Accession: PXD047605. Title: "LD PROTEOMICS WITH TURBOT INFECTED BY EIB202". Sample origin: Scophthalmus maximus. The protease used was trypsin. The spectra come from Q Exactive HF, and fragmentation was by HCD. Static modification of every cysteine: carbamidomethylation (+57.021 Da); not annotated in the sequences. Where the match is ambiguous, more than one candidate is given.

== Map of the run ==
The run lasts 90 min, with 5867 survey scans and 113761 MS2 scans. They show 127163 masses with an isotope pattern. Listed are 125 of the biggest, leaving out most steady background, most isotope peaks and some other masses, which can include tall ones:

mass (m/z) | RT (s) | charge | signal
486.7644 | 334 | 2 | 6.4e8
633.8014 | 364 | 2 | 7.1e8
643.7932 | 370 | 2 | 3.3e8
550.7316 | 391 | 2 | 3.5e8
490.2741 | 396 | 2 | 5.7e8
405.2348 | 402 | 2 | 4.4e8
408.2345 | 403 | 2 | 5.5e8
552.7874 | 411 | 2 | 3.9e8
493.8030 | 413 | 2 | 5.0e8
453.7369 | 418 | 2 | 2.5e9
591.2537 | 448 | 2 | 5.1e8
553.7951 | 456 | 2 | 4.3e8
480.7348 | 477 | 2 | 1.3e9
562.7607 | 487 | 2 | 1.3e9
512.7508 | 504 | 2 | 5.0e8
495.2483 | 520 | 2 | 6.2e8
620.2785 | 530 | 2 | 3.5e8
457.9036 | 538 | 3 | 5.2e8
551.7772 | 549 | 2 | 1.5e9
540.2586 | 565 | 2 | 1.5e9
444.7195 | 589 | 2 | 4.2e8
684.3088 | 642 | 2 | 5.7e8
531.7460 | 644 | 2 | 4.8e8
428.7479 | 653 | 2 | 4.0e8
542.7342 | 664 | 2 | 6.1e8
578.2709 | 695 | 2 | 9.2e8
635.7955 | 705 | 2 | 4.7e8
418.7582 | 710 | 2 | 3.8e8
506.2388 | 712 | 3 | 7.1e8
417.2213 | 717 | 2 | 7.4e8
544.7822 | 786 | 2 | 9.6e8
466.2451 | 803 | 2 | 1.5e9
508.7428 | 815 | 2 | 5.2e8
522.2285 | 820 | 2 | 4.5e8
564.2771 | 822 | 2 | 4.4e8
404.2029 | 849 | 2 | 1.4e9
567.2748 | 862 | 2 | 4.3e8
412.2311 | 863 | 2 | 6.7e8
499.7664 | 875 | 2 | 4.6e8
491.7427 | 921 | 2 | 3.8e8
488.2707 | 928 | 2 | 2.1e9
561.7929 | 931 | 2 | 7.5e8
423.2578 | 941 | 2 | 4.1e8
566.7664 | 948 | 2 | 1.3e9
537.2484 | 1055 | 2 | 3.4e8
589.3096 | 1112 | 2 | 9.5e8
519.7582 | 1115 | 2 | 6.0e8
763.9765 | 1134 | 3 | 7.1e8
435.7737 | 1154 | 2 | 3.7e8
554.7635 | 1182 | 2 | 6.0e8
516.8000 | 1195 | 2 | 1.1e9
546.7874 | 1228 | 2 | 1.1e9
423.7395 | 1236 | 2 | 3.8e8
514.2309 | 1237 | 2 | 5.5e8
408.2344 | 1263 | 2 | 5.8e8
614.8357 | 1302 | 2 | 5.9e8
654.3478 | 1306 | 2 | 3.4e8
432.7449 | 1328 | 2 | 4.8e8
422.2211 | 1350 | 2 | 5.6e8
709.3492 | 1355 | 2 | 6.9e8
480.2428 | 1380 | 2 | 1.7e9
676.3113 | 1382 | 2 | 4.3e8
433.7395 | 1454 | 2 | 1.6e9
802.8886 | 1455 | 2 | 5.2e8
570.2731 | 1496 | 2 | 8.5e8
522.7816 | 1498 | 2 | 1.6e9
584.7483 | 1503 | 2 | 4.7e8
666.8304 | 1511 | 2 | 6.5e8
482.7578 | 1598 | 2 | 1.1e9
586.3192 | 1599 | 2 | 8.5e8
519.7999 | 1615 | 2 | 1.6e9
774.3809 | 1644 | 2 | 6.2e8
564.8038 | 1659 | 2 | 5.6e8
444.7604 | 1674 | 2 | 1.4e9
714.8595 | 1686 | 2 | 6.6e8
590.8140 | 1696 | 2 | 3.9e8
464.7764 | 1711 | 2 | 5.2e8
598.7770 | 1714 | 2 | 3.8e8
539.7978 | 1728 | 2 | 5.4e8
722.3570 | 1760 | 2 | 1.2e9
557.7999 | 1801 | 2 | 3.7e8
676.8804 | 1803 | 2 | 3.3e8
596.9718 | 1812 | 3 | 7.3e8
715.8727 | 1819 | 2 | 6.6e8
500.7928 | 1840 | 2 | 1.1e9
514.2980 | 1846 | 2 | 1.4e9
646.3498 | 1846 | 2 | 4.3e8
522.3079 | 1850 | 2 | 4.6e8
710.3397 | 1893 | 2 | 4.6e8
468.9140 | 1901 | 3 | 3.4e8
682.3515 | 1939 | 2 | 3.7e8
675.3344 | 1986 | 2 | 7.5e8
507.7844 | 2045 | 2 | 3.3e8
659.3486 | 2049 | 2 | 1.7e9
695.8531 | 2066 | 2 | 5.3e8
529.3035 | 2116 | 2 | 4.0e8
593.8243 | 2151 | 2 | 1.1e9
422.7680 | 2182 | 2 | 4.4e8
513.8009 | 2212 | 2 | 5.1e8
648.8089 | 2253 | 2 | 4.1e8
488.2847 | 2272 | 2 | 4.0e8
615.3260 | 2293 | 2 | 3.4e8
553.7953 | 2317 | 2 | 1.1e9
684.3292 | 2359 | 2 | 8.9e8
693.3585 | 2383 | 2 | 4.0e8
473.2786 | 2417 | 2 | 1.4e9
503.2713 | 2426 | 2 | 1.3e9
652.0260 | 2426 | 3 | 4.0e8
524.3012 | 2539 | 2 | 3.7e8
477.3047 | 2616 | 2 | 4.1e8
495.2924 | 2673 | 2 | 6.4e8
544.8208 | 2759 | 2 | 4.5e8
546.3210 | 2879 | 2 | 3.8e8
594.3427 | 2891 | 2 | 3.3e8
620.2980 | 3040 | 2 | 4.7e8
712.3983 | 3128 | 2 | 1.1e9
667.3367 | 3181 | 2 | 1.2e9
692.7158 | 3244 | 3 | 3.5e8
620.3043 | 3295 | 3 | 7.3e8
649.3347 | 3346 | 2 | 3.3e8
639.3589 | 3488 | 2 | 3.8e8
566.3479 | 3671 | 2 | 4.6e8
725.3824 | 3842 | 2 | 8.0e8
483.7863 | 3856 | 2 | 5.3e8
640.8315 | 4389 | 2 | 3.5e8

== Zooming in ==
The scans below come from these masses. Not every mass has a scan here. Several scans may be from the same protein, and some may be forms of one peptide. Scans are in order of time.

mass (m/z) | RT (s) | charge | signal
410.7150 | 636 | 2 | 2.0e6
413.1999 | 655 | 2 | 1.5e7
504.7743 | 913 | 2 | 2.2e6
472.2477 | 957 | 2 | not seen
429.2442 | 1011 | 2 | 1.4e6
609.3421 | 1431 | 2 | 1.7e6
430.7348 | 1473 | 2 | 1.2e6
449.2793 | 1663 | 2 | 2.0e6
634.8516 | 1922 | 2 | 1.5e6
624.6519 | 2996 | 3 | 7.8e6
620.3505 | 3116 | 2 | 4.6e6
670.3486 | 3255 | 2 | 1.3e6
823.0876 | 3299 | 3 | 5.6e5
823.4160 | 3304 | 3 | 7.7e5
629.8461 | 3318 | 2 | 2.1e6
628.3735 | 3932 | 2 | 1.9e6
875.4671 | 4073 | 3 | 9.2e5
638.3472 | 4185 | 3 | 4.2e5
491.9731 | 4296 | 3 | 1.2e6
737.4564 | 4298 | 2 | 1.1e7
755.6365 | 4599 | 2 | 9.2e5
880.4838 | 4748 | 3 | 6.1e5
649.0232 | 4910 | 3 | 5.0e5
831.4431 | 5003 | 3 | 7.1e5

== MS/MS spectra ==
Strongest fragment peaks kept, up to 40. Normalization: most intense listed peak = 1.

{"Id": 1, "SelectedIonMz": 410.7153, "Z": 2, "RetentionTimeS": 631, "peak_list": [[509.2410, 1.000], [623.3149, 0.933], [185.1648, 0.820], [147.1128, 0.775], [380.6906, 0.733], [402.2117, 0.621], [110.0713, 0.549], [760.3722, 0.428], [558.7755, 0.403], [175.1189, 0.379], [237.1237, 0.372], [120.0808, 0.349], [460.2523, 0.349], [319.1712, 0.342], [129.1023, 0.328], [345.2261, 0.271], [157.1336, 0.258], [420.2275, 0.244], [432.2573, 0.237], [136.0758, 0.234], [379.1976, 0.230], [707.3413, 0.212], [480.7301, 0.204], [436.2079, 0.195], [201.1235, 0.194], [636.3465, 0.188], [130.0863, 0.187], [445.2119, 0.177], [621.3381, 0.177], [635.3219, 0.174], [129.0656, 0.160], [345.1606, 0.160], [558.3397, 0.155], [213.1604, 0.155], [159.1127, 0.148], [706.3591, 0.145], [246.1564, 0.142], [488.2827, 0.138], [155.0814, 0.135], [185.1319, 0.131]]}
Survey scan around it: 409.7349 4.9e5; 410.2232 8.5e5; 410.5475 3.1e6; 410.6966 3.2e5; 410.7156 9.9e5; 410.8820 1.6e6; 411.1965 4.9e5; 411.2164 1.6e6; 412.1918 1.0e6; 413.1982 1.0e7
Assigned peaks: none
Plausible peptides: not identified

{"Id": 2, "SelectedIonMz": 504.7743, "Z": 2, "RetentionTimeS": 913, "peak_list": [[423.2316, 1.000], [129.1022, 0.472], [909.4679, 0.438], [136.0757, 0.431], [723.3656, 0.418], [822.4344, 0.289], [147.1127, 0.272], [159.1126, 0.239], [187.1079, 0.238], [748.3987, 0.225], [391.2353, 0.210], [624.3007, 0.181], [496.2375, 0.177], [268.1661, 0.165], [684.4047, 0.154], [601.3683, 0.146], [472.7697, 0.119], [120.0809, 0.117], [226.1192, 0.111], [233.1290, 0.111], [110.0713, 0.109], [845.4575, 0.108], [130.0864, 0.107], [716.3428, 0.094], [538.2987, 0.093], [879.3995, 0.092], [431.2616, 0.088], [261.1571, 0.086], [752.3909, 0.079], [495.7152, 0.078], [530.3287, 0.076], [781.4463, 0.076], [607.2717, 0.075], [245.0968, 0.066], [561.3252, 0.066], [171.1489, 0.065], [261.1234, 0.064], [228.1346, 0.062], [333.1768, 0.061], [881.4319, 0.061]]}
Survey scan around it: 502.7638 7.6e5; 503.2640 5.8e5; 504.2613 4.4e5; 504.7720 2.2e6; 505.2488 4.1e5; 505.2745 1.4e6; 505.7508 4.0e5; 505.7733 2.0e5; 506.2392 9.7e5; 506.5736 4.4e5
Assigned peaks:
m/z 147.1127: y1 +K
m/z 333.1768: y3 +AD
m/z 496.2375: y4 +Y
m/z 624.3007: y5 +Q
m/z 723.3656: y6 +V
m/z 822.4344: y7 +V
m/z 909.4679: y8 +S
m/z 187.1079: b2 +VS
m/z 129.1022: y1-H2O
m/z 130.0864: y1-NH3
m/z 607.2717: y5-NH3
m/z 268.1661: b3-H2O
m/z 159.1126: a2
m/z 228.1346: VQ internal
m/z 136.0757: Y immonium
Plausible peptides:
- VSVVQYADK (99%)
From: Collagen type VI alpha 3 chain (COL6A3, A0A8D3CHV1)
Probably co-isolated: YPM(+15.99)AVGLNK [z=2] - b2 261.1234, y2 261.1571, y4 431.2616, y5 530.3287, y6 601.3683, y7 748.3987, y8 845.4575

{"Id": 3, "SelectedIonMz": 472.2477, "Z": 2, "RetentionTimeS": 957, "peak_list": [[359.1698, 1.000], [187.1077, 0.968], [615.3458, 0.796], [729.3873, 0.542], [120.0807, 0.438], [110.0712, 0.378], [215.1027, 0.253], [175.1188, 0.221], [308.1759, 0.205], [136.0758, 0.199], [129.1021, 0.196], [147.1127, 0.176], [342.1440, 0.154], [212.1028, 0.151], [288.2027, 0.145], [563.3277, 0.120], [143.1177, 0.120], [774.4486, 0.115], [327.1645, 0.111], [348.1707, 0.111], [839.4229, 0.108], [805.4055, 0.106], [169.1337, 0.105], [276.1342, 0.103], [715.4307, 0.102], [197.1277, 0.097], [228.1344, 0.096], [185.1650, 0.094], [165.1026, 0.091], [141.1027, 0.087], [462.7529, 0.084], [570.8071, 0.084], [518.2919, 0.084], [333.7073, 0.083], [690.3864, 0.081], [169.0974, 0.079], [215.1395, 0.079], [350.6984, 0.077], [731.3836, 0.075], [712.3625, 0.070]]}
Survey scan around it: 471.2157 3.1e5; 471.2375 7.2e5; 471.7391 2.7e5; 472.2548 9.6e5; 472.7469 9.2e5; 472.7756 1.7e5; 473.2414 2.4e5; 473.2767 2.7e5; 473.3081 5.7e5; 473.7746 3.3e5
Assigned peaks:
m/z 175.1188: y1 +R
m/z 288.2027: y2 +L
m/z 518.2919: y4 +TE
m/z 615.3458: y5 +P
m/z 308.1759: y5²⁺
m/z 729.3873: y6 +N
m/z 215.1027: b2 +DV
m/z 712.3625: y6-NH3
m/z 187.1077: a2
m/z 212.1028: NP internal
Plausible peptides:
- DVNPTELR (98%)
From: Collagen type VI alpha 3 chain (COL6A3, A0A8D3CHV1)

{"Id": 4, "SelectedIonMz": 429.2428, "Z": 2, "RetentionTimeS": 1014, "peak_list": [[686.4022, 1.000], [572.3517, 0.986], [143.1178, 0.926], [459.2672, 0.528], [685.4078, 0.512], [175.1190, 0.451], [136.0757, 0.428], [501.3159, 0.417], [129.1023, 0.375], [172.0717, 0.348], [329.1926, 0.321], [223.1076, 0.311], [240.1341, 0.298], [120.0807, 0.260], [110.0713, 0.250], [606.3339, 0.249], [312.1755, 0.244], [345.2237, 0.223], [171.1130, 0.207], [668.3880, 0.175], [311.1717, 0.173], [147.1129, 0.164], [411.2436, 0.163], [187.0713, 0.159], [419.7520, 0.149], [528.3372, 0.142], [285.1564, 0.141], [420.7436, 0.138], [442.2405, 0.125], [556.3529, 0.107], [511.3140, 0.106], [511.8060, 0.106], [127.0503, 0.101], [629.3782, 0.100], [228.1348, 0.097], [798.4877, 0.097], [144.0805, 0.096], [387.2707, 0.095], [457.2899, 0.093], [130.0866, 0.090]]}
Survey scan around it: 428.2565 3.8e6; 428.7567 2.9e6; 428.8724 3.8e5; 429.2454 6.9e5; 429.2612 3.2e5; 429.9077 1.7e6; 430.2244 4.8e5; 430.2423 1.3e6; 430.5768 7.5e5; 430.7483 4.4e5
Assigned peaks:
m/z 175.1190: y1 +R
m/z 345.2237: y3 +AV
m/z 459.2672: y4 +N
m/z 572.3517: y5 +L
m/z 187.0713: b2 +EG
m/z 442.2405: y4-NH3
m/z 285.1564: NAV internal
Plausible peptides:
- EGVLNAVR (85%)
- none of these (15%)
From: Collagen type VI alpha 3 chain (COL6A3, A0A8D3CHV1)
Probably co-isolated: TM(+15.99)QLLEVKPGR [z=3] - y3 329.1926, y4 457.2899, y5 556.3529, y7 798.4877

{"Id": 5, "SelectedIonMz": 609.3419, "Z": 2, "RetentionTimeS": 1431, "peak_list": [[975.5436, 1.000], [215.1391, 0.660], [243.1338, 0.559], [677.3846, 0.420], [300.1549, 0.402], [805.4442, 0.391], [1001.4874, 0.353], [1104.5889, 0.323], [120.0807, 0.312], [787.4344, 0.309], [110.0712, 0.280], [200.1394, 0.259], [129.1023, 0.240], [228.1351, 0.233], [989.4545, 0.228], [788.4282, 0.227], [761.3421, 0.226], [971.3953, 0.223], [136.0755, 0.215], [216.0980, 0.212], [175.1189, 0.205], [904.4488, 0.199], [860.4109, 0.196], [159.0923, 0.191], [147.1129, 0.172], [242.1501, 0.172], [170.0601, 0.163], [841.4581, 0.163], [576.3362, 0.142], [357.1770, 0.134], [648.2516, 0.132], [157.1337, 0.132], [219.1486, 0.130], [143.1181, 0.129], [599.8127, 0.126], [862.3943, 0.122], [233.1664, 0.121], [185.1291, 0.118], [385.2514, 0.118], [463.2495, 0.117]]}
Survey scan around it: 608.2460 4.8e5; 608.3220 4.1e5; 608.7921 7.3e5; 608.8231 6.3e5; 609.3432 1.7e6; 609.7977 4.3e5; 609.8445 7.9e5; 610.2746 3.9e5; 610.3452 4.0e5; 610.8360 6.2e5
Assigned peaks:
m/z 147.1129: y1 +K
m/z 463.2495: y4 +QTS
m/z 576.3362: y5 +L
m/z 677.3846: y6 +T
m/z 805.4442: y7 +Q
m/z 975.5436: y9 +GL
m/z 1104.5889: y10 +E
m/z 243.1338: b2 +IE
m/z 300.1549: b3 +G
m/z 129.1023: y1-H2O
m/z 787.4344: y7-H2O
m/z 215.1391: a2
m/z 242.1501: LQ internal
Plausible peptides:
- IEGLQTLQTSK (99%)
From: Collagen type VI alpha 3 chain (COL6A3, A0A8D3CHV1)

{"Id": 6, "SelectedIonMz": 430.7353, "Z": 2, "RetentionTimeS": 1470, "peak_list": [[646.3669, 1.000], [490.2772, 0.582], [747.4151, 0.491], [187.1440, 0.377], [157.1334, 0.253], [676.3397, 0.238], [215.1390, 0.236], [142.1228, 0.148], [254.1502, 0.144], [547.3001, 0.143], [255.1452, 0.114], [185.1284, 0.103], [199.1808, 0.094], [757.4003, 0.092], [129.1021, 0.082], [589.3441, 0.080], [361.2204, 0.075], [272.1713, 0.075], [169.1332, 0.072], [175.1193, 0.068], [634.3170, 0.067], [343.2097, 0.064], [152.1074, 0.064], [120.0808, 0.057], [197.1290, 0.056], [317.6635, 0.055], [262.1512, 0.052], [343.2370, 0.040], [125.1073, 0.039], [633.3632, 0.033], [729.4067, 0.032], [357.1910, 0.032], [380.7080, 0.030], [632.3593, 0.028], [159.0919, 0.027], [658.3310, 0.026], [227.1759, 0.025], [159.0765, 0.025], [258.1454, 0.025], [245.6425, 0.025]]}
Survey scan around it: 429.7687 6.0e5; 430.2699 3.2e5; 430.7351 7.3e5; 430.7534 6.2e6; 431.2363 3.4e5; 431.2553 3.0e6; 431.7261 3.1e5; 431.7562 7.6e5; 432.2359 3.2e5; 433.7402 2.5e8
Assigned peaks:
m/z 175.1193: y1 +R
m/z 262.1512: y2 +S
m/z 361.2204: y3 +V
m/z 547.3001: y4 +W
m/z 676.3397: y5 +E
m/z 185.1284: b2 +AL
m/z 343.2097: y3-H2O
m/z 658.3310: y5-H2O
m/z 157.1334: a2
m/z 159.0919: W immonium
Plausible peptides:
- ALEWVSR (99%)
From: Collagen type VI alpha 3 chain (COL6A3, A0A8D3CHV1)

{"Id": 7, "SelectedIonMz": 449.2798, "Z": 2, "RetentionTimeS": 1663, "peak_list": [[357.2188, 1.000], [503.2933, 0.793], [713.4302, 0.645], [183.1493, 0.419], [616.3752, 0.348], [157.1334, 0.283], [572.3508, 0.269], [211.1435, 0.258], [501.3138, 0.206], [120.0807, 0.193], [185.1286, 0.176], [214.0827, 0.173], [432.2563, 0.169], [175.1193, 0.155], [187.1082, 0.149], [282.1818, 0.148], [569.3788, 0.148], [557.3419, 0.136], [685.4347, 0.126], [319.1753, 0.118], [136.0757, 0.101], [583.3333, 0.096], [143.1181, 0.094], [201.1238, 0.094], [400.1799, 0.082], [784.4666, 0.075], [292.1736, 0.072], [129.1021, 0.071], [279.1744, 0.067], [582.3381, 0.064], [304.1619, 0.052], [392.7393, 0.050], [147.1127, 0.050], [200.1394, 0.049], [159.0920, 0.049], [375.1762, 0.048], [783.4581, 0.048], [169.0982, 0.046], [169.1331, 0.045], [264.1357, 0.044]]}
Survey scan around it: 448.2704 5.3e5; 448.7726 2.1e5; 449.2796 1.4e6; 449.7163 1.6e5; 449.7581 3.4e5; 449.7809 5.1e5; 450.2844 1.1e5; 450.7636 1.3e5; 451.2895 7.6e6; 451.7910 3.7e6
Assigned peaks:
m/z 175.1193: y1 +R
m/z 319.1753: y3 +GS
m/z 432.2563: y4 +I
m/z 503.2933: y5 +A
m/z 616.3752: y6 +L
m/z 713.4302: y7 +P
m/z 357.2188: y7²⁺
m/z 784.4666: y8 +A
m/z 392.7393: y8²⁺
m/z 185.1286: b2 +IA
m/z 282.1818: b3 +P
m/z 157.1334: a2
m/z 169.0982: AP internal
m/z 183.1493: PL-CO internal
m/z 211.1435: PL internal
Plausible peptides:
- IAPLAIGSR (99%)
From: Collagen type VI alpha 3 chain (COL6A3, A0A8D3CHV1)

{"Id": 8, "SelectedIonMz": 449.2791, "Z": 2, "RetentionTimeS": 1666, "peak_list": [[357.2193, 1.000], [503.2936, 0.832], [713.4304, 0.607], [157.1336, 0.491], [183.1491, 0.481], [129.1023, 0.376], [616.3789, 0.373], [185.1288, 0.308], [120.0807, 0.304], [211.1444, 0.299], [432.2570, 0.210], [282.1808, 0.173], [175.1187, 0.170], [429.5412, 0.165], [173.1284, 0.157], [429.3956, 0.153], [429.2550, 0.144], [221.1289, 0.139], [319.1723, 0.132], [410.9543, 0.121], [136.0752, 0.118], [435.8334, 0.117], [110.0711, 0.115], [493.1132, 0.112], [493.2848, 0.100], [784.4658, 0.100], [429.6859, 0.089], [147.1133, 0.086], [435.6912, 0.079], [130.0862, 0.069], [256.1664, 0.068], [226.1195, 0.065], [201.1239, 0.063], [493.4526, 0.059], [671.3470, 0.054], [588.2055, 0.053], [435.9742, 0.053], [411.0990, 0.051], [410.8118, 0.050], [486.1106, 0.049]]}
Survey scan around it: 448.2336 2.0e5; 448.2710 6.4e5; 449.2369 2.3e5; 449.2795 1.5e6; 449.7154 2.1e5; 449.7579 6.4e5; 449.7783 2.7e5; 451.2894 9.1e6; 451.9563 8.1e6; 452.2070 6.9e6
The same precursor as scan 7 and at about the same time. The peaks in common include scan 7's y1, y3, y4, y5, y6, y7, y7²⁺ and y8.
Assigned peaks:
m/z 175.1187: y1 +R
m/z 319.1723: y3 +GS
m/z 432.2570: y4 +I
m/z 503.2936: y5 +A
m/z 616.3789: y6 +L
m/z 713.4304: y7 +P
m/z 357.2193: y7²⁺
m/z 784.4658: y8 +A
m/z 185.1288: b2 +IA
m/z 282.1808: b3 +P
m/z 157.1336: a2
m/z 183.1491: PL-CO internal
m/z 211.1444: PL internal
Plausible peptides:
- IAPLAIGSR (99%)
From: Collagen type VI alpha 3 chain (COL6A3, A0A8D3CHV1)

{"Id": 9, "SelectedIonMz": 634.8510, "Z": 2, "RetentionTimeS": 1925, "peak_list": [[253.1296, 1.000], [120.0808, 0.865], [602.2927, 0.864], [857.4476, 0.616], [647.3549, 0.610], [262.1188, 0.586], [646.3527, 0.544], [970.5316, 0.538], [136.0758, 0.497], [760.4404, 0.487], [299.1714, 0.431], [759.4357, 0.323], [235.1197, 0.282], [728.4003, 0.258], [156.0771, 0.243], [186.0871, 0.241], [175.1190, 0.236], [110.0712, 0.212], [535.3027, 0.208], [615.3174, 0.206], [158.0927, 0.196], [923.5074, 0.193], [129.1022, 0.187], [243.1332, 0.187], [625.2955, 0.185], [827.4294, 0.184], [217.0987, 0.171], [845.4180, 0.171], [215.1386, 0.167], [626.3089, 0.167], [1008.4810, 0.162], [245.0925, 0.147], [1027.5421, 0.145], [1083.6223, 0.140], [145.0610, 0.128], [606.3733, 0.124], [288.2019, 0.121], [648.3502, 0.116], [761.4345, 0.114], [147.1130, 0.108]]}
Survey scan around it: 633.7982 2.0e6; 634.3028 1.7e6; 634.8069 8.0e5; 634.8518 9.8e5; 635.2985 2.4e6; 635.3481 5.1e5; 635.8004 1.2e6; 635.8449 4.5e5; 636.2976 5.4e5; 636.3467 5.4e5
Assigned peaks:
m/z 175.1190: y1 +R
m/z 615.3174: y5
m/z 728.4003: y6 +I
m/z 857.4476: y7 +E
m/z 970.5316: y8 +I
m/z 1083.6223: y9 +L
m/z 186.0871: b2 +NA
m/z 299.1714: b3 +L
m/z 158.0927: a2
Plausible peptides:
- NALIEINPQTR (99%)
From: 18S rRNA (pseudouridine(1248)-N1)-methyltransferase (emg1, A0A2U9AXL2)

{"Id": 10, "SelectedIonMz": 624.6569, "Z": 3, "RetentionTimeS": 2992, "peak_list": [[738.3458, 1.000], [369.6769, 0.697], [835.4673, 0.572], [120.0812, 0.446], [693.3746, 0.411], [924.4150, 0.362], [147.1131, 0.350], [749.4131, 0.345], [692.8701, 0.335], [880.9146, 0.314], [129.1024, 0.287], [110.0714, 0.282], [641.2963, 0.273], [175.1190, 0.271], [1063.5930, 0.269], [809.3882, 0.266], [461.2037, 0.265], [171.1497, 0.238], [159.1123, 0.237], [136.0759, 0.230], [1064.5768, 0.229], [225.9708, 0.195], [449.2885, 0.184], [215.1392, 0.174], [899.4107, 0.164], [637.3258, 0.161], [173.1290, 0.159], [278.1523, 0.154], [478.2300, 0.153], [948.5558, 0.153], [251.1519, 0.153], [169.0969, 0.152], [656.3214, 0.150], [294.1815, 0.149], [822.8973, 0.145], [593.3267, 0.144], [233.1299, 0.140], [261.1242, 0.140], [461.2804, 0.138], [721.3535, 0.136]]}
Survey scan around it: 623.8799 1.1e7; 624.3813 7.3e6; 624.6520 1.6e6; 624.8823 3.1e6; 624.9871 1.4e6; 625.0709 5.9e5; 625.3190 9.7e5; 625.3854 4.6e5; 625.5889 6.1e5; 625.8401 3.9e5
Assigned peaks:
m/z 147.1131: y1 +K
m/z 278.1523: y2 +M
m/z 478.2300: y4 +AE
m/z 641.2963: y5 +Y
m/z 738.3458: y6 +P
m/z 369.6769: y6²⁺
m/z 809.3882: y7 +A
m/z 924.4150: y8 +D
m/z 449.2885: b4
m/z 835.4673: b8
m/z 948.5558: b9 +L
m/z 1063.5930: b10 +D
m/z 129.1024: y1-H2O
m/z 261.1242: y2-NH3
m/z 461.2037: y4-NH3
m/z 171.1497: a2
m/z 169.0969: AP internal
m/z 215.1392: LT internal
m/z 251.1519: IH internal
m/z 110.0714: H immonium
m/z 136.0759: Y immonium
Plausible peptides:
- VVIHLTDGLDAPYAEMK (99%)
From: Collagen type VI alpha 3 chain (COL6A3, A0A8D3CHV1)

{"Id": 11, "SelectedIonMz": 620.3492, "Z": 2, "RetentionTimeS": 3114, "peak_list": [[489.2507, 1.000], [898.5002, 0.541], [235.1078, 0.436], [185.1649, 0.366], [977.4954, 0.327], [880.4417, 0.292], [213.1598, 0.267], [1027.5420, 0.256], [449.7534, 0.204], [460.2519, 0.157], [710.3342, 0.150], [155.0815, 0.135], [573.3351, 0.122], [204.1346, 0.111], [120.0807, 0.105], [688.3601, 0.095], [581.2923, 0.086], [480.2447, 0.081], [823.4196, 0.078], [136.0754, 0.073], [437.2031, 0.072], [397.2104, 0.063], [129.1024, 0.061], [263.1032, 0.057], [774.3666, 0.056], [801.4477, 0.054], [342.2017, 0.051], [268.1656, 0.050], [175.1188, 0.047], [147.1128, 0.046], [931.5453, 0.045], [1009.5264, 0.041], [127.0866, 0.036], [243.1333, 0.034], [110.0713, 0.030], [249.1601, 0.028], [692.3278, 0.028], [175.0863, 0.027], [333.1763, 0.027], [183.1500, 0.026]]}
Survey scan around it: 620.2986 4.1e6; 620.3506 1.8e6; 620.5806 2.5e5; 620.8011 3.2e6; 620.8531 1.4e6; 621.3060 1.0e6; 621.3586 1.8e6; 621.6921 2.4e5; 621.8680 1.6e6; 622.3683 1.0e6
Assigned peaks:
m/z 175.1188: y1 +R
m/z 460.2519: y4 +GID
m/z 573.3351: y5 +I
m/z 688.3601: y6 +D
m/z 801.4477: y7 +L
m/z 898.5002: y8 +P
m/z 449.7534: y8²⁺
m/z 1027.5420: y9 +E
m/z 213.1598: b2 +VI
m/z 342.2017: b3 +E
m/z 1009.5264: y9-H2O
m/z 185.1649: a2
Plausible peptides:
- VIEPLDIGIDR (99%)
From: Collagen type VI alpha 3 chain (COL6A3, A0A8D3CHV1)
Probably co-isolated: DFPGIETFEGK [z=2] - y1 147.1128, y2 204.1346, b2 263.1032, y3 333.1763, y4 480.2447, y5 581.2923, y6 710.3342, y7 823.4196, y8 880.4417, y9 977.4954

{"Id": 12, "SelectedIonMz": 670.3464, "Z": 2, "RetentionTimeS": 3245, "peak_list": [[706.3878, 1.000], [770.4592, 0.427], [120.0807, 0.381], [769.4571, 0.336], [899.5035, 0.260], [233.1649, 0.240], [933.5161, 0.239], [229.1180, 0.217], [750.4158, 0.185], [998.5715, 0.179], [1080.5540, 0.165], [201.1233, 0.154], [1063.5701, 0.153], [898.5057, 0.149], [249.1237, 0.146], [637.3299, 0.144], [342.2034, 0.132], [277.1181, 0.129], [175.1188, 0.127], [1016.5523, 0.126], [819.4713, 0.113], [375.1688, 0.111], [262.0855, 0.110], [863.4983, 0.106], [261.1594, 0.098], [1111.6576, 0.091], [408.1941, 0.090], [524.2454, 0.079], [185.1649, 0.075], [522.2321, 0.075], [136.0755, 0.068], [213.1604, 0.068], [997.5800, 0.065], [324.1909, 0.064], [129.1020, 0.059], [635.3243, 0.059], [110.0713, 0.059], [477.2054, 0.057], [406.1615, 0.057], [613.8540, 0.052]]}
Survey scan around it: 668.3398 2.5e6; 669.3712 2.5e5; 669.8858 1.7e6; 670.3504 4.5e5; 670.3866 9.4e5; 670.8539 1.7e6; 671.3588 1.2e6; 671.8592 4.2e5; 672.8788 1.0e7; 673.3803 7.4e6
Assigned peaks:
m/z 175.1188: y1 +R
m/z 524.2454: y4 +EYG
m/z 637.3299: y5 +L
m/z 750.4158: y6 +L
m/z 863.4983: y7 +L
m/z 1063.5701: y9 +EA
m/z 277.1181: b2 +FE
m/z 406.1615: b3 +E
m/z 249.1237: a2
m/z 120.0807: F immonium
m/z 136.0755: Y immonium
Plausible peptides:
- FEEALLLEYGR (99%)
From: Collagen type VI alpha 3 chain (COL6A3, A0A8D3CHV1)

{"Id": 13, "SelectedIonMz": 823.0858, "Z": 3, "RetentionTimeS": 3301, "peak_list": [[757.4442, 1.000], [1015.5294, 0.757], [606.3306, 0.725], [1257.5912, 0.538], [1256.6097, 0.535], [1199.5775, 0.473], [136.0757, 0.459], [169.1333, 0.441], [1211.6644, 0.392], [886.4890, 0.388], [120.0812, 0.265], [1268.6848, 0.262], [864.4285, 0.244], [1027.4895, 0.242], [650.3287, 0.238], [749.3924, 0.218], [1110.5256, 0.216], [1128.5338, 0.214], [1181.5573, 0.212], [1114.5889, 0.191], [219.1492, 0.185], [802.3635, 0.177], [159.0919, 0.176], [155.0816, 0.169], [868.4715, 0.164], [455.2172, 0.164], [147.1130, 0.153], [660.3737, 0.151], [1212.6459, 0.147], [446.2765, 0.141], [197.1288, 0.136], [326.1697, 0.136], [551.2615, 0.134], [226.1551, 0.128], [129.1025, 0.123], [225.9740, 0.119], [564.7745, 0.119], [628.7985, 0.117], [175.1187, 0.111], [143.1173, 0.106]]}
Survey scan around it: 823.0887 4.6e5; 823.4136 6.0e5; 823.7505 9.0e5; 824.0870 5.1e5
Assigned peaks:
m/z 147.1130: y1 +K
m/z 757.4442: y7
m/z 886.4890: y8 +E
m/z 1015.5294: y9 +E
m/z 1114.5889: y10 +V
m/z 1211.6644: y11 +P
m/z 606.3306: y11²⁺
m/z 1268.6848: y12 +G
m/z 551.2615: b6
m/z 650.3287: b7 +V
m/z 749.3924: b8 +V
m/z 864.4285: b9 +D
m/z 1027.4895: b10 +Y
m/z 1128.5338: b11 +T
m/z 564.7745: b11²⁺
m/z 1199.5775: b12 +A
m/z 1256.6097: b13 +G
m/z 628.7985: b13²⁺
m/z 129.1025: y1-H2O
m/z 868.4715: y8-H2O
m/z 1110.5256: b11-H2O
m/z 1181.5573: b12-H2O
m/z 143.1173: a2
m/z 155.0816: GP internal
m/z 169.1333: PV-CO internal
m/z 197.1288: PV internal
m/z 326.1697: PVE internal
m/z 455.2172: PVEE internal
m/z 136.0757: Y immonium
Plausible peptides:
- GLGADHVVDYTAGPVEEPLSALEK (99%)
From: NAD(P)H oxidoreductase RTN4IP1, mitochondrial (rtn4ip1, A0A8D3DMH3)

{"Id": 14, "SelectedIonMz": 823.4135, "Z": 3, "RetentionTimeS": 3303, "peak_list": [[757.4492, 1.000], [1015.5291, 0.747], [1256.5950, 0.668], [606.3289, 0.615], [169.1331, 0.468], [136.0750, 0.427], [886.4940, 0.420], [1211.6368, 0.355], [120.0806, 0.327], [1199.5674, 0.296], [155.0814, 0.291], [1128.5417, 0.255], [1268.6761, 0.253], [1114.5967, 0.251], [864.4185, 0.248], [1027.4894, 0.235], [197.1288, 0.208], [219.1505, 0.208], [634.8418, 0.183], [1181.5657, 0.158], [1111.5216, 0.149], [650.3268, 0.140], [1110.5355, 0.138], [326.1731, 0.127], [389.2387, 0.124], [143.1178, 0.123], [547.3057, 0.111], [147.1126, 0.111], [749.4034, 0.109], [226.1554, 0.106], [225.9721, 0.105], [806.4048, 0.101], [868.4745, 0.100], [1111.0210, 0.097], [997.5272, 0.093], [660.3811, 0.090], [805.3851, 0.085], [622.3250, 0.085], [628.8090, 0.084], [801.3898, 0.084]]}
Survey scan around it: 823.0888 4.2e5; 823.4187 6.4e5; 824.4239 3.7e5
Assigned peaks:
m/z 147.1126: y1 +K
m/z 389.2387: y3 +LE
m/z 547.3057: y5 +SA
m/z 660.3811: y6 +L
m/z 757.4492: y7 +P
m/z 886.4940: y8 +E
m/z 1015.5291: y9 +E
m/z 1114.5967: y10 +V
m/z 1211.6368: y11 +P
m/z 606.3289: y11²⁺
m/z 1268.6761: y12 +G
m/z 634.8418: y12²⁺
m/z 650.3268: b7
m/z 749.4034: b8 +V
m/z 864.4185: b9 +D
m/z 1027.4894: b10 +Y
m/z 1128.5417: b11 +T
m/z 1199.5674: b12 +A
m/z 1256.5950: b13 +G
m/z 628.8090: b13²⁺
m/z 868.4745: y8-H2O
m/z 997.5272: y9-H2O
m/z 1110.5355: b11-H2O
m/z 1181.5657: b12-H2O
m/z 143.1178: a2
m/z 155.0814: GP internal
m/z 169.1331: PV-CO internal
m/z 197.1288: PV internal
m/z 326.1731: PVE internal
m/z 136.0750: Y immonium
Plausible peptides:
- GLGADHVVDYTAGPVEEPLSALEK selected as M+1 (99%)
From: NAD(P)H oxidoreductase RTN4IP1, mitochondrial (rtn4ip1, A0A8D3DMH3)

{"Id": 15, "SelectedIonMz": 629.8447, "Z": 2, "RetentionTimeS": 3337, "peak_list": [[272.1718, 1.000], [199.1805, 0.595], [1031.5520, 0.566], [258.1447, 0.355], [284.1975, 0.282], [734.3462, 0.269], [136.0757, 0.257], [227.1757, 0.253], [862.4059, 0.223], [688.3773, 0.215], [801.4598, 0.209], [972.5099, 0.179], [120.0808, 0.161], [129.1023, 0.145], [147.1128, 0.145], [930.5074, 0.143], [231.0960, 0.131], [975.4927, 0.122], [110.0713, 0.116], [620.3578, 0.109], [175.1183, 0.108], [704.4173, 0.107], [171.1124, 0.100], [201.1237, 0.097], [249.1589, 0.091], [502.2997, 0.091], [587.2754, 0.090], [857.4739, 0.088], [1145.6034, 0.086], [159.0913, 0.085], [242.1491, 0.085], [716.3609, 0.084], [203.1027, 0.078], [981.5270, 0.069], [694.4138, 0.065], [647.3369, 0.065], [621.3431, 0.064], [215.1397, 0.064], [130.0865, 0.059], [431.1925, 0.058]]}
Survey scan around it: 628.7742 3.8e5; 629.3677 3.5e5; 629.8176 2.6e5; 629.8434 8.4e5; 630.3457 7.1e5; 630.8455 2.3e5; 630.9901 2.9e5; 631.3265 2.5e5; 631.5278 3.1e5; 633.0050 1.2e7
Assigned peaks:
m/z 175.1183: y1 +R
m/z 272.1718: y2 +P
m/z 587.2754: y5 +AED
m/z 734.3462: y6 +F
m/z 862.4059: y7 +Q
m/z 975.4927: y8 +L
m/z 1145.6034: y10 +GL
m/z 171.1124: b2 +IG
m/z 284.1975: b3 +L
m/z 120.0808: F immonium
Plausible peptides:
- IGLLQFAEDPR (99%)
From: Collagen type VI alpha 3 chain (COL6A3, A0A8D3CHV1)
Probably co-isolated: LITELWNAGIK [z=2] - y1 147.1128, b2 227.1757, y5 502.2997, y6 688.3773, y7 801.4598, y8 930.5074, y9 1031.5520

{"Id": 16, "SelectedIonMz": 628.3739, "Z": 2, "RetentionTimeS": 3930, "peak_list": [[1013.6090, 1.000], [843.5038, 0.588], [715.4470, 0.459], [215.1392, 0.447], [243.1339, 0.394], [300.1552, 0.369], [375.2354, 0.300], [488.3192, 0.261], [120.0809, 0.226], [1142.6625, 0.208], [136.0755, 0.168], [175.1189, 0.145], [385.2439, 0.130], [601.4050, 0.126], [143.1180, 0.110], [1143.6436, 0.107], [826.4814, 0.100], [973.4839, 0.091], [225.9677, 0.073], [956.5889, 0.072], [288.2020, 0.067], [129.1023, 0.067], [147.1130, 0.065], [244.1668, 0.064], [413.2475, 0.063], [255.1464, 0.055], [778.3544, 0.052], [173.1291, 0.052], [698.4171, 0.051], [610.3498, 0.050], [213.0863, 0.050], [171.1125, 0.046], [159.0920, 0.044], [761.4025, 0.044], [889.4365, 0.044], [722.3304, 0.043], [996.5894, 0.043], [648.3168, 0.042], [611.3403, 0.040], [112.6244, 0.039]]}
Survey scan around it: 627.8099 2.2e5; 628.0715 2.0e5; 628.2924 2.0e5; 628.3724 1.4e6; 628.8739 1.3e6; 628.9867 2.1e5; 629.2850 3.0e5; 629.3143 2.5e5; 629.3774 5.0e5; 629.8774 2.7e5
Assigned peaks:
m/z 175.1189: y1 +R
m/z 288.2020: y2 +L
m/z 375.2354: y3 +S
m/z 488.3192: y4 +L
m/z 601.4050: y5 +L
m/z 715.4470: y6 +N
m/z 843.5038: y7 +Q
m/z 956.5889: y8 +L
m/z 1013.6090: y9 +G
m/z 1142.6625: y10 +E
m/z 243.1339: b2 +IE
m/z 300.1552: b3 +G
m/z 698.4171: y6-NH3
m/z 826.4814: y7-NH3
m/z 996.5894: y9-NH3
m/z 215.1392: a2
m/z 143.1180: GL-CO internal
m/z 171.1125: GL internal
Plausible peptides:
- IEGLQNLLSLR (99%)
From: Protein phosphatase 1 regulatory subunit 7 (SMAX5B_006014, A0A2U9BJF5)
Probably co-isolated: EHPWEVMPDLYFYR [z=3] - y4 648.3168, y5 761.4025, b6 778.3544, y7 973.4839

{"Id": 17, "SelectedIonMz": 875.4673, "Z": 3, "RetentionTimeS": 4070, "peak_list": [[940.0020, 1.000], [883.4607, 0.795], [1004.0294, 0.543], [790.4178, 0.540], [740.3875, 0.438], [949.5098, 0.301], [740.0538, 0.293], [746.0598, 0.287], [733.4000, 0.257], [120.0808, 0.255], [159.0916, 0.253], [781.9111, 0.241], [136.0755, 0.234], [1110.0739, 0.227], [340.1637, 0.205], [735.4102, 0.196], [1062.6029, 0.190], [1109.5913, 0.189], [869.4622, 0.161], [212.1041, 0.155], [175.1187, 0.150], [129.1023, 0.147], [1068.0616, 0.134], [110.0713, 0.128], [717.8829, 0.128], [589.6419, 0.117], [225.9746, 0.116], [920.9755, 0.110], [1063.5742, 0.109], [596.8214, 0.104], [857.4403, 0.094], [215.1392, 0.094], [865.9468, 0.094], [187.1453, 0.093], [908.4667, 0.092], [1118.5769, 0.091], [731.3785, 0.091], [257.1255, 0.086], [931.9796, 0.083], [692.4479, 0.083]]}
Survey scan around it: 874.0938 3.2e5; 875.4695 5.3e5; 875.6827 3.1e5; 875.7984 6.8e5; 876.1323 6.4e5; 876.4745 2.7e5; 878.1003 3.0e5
Assigned peaks:
m/z 175.1187: y1 +R
m/z 949.5098: y8
m/z 1062.6029: y9 +L
m/z 735.4102: b6
m/z 1063.5742: b9 +NLT
m/z 596.8214: b10²⁺ +E
m/z 717.8829: b12²⁺ +LE
m/z 781.9111: b13²⁺ +Q
m/z 1118.5769: y19-H2O²⁺
m/z 869.4622: precursor-H2O³⁺
m/z 110.0713: H immonium
m/z 120.0808: F immonium
Plausible peptides:
- KLENLHNLTELEQLDVSFNVLR (90%)
From: Protein phosphatase 1 regulatory subunit 7 (SMAX5B_006014, A0A2U9BJF5)

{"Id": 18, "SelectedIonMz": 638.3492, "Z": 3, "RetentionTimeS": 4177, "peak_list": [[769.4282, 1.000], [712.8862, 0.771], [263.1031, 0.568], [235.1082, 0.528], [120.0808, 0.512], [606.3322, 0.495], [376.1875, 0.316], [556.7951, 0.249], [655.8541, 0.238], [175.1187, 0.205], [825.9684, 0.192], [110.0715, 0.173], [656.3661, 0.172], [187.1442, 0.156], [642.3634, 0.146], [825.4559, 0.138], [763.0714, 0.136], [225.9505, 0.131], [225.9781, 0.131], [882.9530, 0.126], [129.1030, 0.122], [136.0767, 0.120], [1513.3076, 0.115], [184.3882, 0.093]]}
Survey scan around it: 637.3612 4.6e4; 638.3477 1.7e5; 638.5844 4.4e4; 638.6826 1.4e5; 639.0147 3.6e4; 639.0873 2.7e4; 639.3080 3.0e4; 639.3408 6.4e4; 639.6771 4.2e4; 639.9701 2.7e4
Assigned peaks:
m/z 175.1187: y1 +R
m/z 642.3634: y5
m/z 556.7951: y9²⁺
m/z 606.3322: y10²⁺ +V
m/z 712.8862: y12²⁺ +NV
m/z 769.4282: y13²⁺ +I
m/z 825.9684: y14²⁺ +I
m/z 263.1031: b2 +DF
m/z 376.1875: b3 +I
m/z 235.1082: a2
m/z 120.0808: F immonium
Plausible peptides:
- DFIINVVNQLDVRPDR (99%)
From: Collagen type VI alpha 3 chain (COL6A3, A0A8D3CHV1)

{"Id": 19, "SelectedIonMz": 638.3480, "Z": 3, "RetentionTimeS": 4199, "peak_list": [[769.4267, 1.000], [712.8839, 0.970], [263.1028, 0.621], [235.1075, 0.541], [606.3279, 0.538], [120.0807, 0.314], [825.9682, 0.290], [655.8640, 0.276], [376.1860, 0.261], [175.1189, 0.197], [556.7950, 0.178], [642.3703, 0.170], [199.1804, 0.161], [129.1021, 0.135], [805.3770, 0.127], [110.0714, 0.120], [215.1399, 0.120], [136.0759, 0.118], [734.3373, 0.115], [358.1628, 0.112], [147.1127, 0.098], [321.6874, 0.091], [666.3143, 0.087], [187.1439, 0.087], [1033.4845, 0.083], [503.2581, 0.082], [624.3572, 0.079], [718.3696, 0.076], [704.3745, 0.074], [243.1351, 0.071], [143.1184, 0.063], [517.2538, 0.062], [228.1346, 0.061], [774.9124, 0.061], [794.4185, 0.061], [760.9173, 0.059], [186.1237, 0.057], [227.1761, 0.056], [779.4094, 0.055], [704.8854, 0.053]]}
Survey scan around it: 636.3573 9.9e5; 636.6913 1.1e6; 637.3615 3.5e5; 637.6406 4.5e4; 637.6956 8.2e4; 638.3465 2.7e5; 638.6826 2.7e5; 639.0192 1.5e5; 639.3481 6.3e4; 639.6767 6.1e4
The same precursor as scan 18 and at about the same time. The peaks in common include scan 18's b3, y1, y5, y9²⁺, y10²⁺, y12²⁺, y13²⁺ and y14²⁺.
Assigned peaks:
m/z 175.1189: y1 +R
m/z 642.3703: y5
m/z 321.6874: y5²⁺
m/z 556.7950: y9²⁺
m/z 606.3279: y10²⁺ +V
m/z 655.8640: y11²⁺ +V
m/z 712.8839: y12²⁺ +N
m/z 769.4267: y13²⁺ +I
m/z 825.9682: y14²⁺ +I
m/z 263.1028: b2 +DF
m/z 376.1860: b3 +I
m/z 624.3572: y5-H2O
m/z 704.3745: y12-NH3²⁺
m/z 760.9173: y13-NH3²⁺
m/z 235.1075: a2
m/z 199.1804: II-CO internal
m/z 227.1761: II internal
m/z 228.1346: IN internal
m/z 120.0807: F immonium
Plausible peptides:
- DFIINVVNQLDVRPDR (99%)
From: Collagen type VI alpha 3 chain (COL6A3, A0A8D3CHV1)

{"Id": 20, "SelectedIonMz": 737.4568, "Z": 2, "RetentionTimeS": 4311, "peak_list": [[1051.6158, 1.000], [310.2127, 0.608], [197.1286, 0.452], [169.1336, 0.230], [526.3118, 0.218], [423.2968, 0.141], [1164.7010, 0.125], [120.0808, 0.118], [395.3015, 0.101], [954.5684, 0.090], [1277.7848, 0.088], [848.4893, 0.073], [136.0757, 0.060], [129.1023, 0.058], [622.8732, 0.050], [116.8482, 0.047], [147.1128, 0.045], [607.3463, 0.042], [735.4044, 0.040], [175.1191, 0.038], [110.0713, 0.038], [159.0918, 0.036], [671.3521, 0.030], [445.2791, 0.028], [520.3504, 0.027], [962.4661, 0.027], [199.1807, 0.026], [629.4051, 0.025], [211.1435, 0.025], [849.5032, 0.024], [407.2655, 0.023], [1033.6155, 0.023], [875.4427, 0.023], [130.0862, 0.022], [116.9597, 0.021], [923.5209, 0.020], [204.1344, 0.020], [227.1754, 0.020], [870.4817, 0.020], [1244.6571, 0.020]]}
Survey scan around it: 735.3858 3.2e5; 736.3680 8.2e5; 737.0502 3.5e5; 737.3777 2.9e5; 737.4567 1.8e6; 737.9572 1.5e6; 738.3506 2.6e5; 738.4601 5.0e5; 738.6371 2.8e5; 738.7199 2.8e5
Assigned peaks:
m/z 147.1128: y1 +K
m/z 204.1344: y2 +G
m/z 445.2791: y5 +GAL
m/z 629.4051: y7 +AI
m/z 954.5684: y10 +PEV
m/z 1051.6158: y11 +P
m/z 526.3118: y11²⁺
m/z 1164.7010: y12 +L
m/z 1277.7848: y13 +I
m/z 197.1286: b2 +PV
m/z 310.2127: b3 +I
m/z 423.2968: b4 +L
m/z 520.3504: b5 +P
m/z 129.1023: y1-H2O
m/z 130.0862: y1-NH3
m/z 169.1336: a2
m/z 395.3015: a4
m/z 199.1807: IL-CO internal
m/z 211.1435: LP internal
m/z 227.1754: IL internal
m/z 607.3463: PPEVAI internal
Plausible peptides:
- PVILPPEVAIGALGK (90%)

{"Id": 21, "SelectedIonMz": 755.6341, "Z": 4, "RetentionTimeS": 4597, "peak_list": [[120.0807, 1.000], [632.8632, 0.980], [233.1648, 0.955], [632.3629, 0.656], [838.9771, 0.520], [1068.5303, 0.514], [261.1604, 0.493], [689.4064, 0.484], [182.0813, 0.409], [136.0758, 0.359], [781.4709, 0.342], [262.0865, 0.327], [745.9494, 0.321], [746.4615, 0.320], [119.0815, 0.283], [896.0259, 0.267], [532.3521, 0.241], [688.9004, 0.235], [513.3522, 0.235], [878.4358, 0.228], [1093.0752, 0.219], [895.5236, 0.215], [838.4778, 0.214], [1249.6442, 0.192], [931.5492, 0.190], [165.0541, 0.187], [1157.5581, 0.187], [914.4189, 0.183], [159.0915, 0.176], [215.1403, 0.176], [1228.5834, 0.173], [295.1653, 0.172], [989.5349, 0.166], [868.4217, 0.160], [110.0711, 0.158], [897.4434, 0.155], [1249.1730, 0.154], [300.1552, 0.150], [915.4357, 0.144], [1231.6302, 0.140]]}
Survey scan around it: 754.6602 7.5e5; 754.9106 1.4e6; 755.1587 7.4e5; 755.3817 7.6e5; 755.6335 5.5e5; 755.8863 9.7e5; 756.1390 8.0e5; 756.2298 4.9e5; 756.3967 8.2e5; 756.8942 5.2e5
Assigned peaks: none
Plausible peptides: unknown

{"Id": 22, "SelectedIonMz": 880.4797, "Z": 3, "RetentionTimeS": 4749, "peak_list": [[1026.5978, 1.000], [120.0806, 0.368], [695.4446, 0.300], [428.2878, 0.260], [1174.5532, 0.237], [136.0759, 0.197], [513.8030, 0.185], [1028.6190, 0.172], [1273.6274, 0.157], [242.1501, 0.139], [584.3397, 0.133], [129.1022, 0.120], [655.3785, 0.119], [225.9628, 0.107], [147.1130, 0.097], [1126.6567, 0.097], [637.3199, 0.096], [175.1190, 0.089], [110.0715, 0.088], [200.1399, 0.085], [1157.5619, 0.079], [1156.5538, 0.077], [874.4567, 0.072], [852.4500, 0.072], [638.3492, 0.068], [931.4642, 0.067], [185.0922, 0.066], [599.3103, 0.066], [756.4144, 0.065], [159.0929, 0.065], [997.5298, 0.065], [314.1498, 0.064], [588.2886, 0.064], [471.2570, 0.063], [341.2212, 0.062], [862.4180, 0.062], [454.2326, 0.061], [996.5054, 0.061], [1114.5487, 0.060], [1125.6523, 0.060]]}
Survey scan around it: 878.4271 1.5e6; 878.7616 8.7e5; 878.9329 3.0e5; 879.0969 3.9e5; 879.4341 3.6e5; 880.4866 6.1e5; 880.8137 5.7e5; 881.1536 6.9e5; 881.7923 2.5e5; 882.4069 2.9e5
Assigned peaks:
m/z 147.1130: y1 +K
m/z 428.2878: y4 +PAI
m/z 695.4446: y7 +PGL
m/z 1026.5978: y10 +PSF
m/z 513.8030: y10²⁺
m/z 242.1501: b2 +QL
m/z 471.2570: b4 +TQ
m/z 584.3397: b5 +I
m/z 655.3785: b6 +A
m/z 1174.5532: b11
m/z 1273.6274: b12 +V
m/z 129.1022: y1-H2O
m/z 454.2326: b4-NH3
m/z 638.3492: b6-NH3
m/z 1156.5538: b11-H2O
m/z 185.0922: PS internal
m/z 341.2212: VLQ internal
m/z 120.0806: F immonium
m/z 1157.5619: b11-H2O M+1
Plausible peptides:
- QLTQIATTSDDVLQVPSFPGLPAIK (99%)
From: Collagen type VI alpha 3 chain (COL6A3, A0A8D3CHV1)

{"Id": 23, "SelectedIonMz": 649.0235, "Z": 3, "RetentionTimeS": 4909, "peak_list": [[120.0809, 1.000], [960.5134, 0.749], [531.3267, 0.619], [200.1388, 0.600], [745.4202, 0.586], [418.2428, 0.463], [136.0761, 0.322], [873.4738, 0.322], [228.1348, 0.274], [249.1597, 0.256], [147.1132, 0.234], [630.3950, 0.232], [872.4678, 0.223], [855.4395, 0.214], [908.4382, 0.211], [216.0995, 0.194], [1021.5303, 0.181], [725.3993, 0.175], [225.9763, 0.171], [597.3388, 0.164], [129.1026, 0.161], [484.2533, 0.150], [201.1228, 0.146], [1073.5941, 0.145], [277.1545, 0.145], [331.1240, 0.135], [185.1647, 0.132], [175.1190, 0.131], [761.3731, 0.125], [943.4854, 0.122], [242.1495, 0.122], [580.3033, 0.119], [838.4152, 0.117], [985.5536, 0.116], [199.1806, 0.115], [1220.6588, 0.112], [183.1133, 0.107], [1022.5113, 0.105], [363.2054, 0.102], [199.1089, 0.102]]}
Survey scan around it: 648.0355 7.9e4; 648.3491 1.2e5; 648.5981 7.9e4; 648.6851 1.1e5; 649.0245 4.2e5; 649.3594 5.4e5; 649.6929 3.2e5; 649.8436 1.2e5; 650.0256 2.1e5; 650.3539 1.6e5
Assigned peaks:
m/z 175.1190: y1 +R
m/z 418.2428: y4 +TAA
m/z 531.3267: y5 +L
m/z 630.3950: y6 +V
m/z 745.4202: y7 +D
m/z 873.4738: y8 +Q
m/z 960.5134: y9 +S
m/z 1073.5941: y10 +L
m/z 1220.6588: y11 +F
m/z 228.1348: b2 +NL
m/z 484.2533: b5 +GQA
m/z 597.3388: b6 +L
m/z 725.3993: b7 +Q
m/z 872.4678: b8 +F
m/z 985.5536: b9 +L
m/z 943.4854: y9-NH3
m/z 580.3033: b6-NH3
m/z 855.4395: b8-NH3
m/z 200.1388: a2
m/z 183.1133: LS-H2O internal
m/z 201.1228: LS internal
m/z 216.0995: SQ internal
m/z 242.1495: LQ internal
m/z 331.1240: SQD internal
m/z 120.0809: F immonium
Plausible peptides:
- NLGQALQFLSQDVLTAAR (99%)
From: Collagen type VI alpha 3 chain (COL6A3, A0A8D3CHV1)

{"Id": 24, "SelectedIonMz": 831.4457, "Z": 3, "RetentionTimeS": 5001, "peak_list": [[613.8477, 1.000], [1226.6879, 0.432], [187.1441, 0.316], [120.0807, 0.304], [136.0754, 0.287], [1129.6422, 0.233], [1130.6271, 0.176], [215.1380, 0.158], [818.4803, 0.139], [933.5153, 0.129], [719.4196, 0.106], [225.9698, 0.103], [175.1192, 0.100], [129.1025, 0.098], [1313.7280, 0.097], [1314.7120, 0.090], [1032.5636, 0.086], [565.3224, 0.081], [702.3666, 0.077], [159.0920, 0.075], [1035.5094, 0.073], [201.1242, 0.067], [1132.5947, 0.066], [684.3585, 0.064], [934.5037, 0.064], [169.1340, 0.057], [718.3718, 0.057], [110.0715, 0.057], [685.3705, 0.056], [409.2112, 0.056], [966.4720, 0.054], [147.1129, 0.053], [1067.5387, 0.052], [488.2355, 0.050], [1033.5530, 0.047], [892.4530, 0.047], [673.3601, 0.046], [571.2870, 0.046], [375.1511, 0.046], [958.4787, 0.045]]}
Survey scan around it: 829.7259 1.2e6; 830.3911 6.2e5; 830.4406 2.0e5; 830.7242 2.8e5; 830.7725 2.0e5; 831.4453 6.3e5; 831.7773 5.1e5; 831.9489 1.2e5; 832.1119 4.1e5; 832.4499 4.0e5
Assigned peaks:
m/z 175.1192: y1 +R
m/z 719.4196: y6
m/z 818.4803: y7 +V
m/z 933.5153: y8 +D
m/z 1129.6422: y10 +PV
m/z 565.3224: y10²⁺
m/z 1226.6879: y11 +P
m/z 613.8477: y11²⁺
m/z 1313.7280: y12 +S
m/z 215.1380: b2 +TI
m/z 702.3666: b7
m/z 684.3585: b7-H2O
m/z 187.1441: a2
m/z 201.1242: IS internal
m/z 375.1511: STAD internal
m/z 409.2112: PPVD internal
m/z 120.0807: F immonium
m/z 136.0754: Y immonium
Plausible peptides:
- TISTADIISNYSPPVDVFLNLGR (90%)
From: Collagen type VI alpha 3 chain (COL6A3, A0A8D3CHV1)

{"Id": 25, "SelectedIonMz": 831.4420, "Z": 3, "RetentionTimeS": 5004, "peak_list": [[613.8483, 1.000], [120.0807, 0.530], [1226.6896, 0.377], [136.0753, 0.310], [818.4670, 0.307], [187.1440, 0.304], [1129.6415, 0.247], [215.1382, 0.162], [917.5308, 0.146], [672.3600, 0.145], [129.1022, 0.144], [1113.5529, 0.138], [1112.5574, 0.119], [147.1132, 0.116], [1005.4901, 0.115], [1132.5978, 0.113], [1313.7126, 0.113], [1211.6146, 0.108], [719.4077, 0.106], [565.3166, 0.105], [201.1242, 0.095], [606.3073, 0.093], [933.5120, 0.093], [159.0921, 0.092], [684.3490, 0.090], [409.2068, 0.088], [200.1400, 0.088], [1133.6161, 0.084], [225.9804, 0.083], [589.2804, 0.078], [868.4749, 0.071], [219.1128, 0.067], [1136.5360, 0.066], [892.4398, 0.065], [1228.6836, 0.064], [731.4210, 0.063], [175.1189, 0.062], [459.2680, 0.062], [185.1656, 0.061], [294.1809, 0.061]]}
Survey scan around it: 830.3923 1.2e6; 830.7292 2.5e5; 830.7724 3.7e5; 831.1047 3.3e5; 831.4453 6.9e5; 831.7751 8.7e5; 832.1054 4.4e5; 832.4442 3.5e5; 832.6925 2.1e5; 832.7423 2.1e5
The same precursor as scan 24 and at about the same time. The peaks in common include scan 24's y1, y6, y8, y10, y10²⁺, y11, y11²⁺ and y12.
Assigned peaks:
m/z 175.1189: y1 +R
m/z 459.2680: y4 +NLG
m/z 719.4077: y6 +FL
m/z 933.5120: y8 +DV
m/z 1129.6415: y10 +PV
m/z 565.3166: y10²⁺
m/z 1226.6896: y11 +P
m/z 613.8483: y11²⁺
m/z 1313.7126: y12 +S
m/z 215.1382: b2 +TI
m/z 589.2804: b6
m/z 684.3490: b7-H2O
m/z 187.1440: a2
m/z 201.1242: IS internal
m/z 294.1809: PPV internal
m/z 409.2068: PPVD internal
m/z 120.0807: F immonium
m/z 136.0753: Y immonium
Plausible peptides:
- TISTADIISNYSPPVDVFLNLGR (90%)
From: Collagen type VI alpha 3 chain (COL6A3, A0A8D3CHV1)

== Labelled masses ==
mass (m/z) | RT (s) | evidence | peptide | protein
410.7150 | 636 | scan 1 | not assigned | -
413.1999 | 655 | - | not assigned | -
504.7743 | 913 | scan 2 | VSVVQYADK | COL6A3
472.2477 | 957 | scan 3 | DVNPTELR | COL6A3
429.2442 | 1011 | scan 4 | EGVLNAVR | COL6A3
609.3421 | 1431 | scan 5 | IEGLQTLQTSK | COL6A3
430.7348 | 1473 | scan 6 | ALEWVSR | COL6A3
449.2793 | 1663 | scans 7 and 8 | IAPLAIGSR | COL6A3
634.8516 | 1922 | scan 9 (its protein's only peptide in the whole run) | NALIEINPQTR | emg1 (rests on one peptide)
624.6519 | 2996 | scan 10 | VVIHLTDGLDAPYAEMK | COL6A3
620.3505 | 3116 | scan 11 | VIEPLDIGIDR | COL6A3
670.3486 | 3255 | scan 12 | FEEALLLEYGR | COL6A3
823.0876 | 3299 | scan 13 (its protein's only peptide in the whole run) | GLGADHVVDYTAGPVEEPLSALEK | rtn4ip1 (rests on one peptide)
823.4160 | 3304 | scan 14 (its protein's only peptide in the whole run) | GLGADHVVDYTAGPVEEPLSALEK selected as M+1 | rtn4ip1 (rests on one peptide)
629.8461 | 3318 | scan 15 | IGLLQFAEDPR | COL6A3
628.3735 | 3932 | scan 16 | IEGLQNLLSLR | Protein phosphatase 1 regulatory subunit 7 (A0A2U9BJF5)
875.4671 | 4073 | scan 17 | KLENLHNLTELEQLDVSFNVLR | Protein phosphatase 1 regulatory subunit 7 (A0A2U9BJF5)
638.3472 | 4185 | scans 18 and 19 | DFIINVVNQLDVRPDR | COL6A3
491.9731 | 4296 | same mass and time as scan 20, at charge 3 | PVILPPEVAIGALGK | -
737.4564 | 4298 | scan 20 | PVILPPEVAIGALGK | -
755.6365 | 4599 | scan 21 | not assigned | -
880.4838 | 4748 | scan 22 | QLTQIATTSDDVLQVPSFPGLPAIK | COL6A3
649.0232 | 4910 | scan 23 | NLGQALQFLSQDVLTAAR | COL6A3
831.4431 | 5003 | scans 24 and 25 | TISTADIISNYSPPVDVFLNLGR | COL6A3

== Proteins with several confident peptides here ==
- Scans 2, 3, 4, 5, 6, 7, 8, 10, 11, 12, 15, 18, 19, 22, 23, 24 and 25: 14 peptides of Collagen type VI alpha 3 chain (COL6A3, A0A8D3CHV1). These scans cover residues 461-476, 479-489, 670-680, 903-910, 921-938, 983-990, 1133-1139, 1182-1190, 1229-1251, 1292-1300, 1398-1422, 1759-1775, 1800-1810 and 2285-2295 of its 2957 residues.
- Scans 16 and 17: 2 peptides of Protein phosphatase 1 regulatory subunit 7 (SMAX5B_006014, A0A2U9BJF5). These scans cover residues 119-140 and 230-240 of its 345 residues.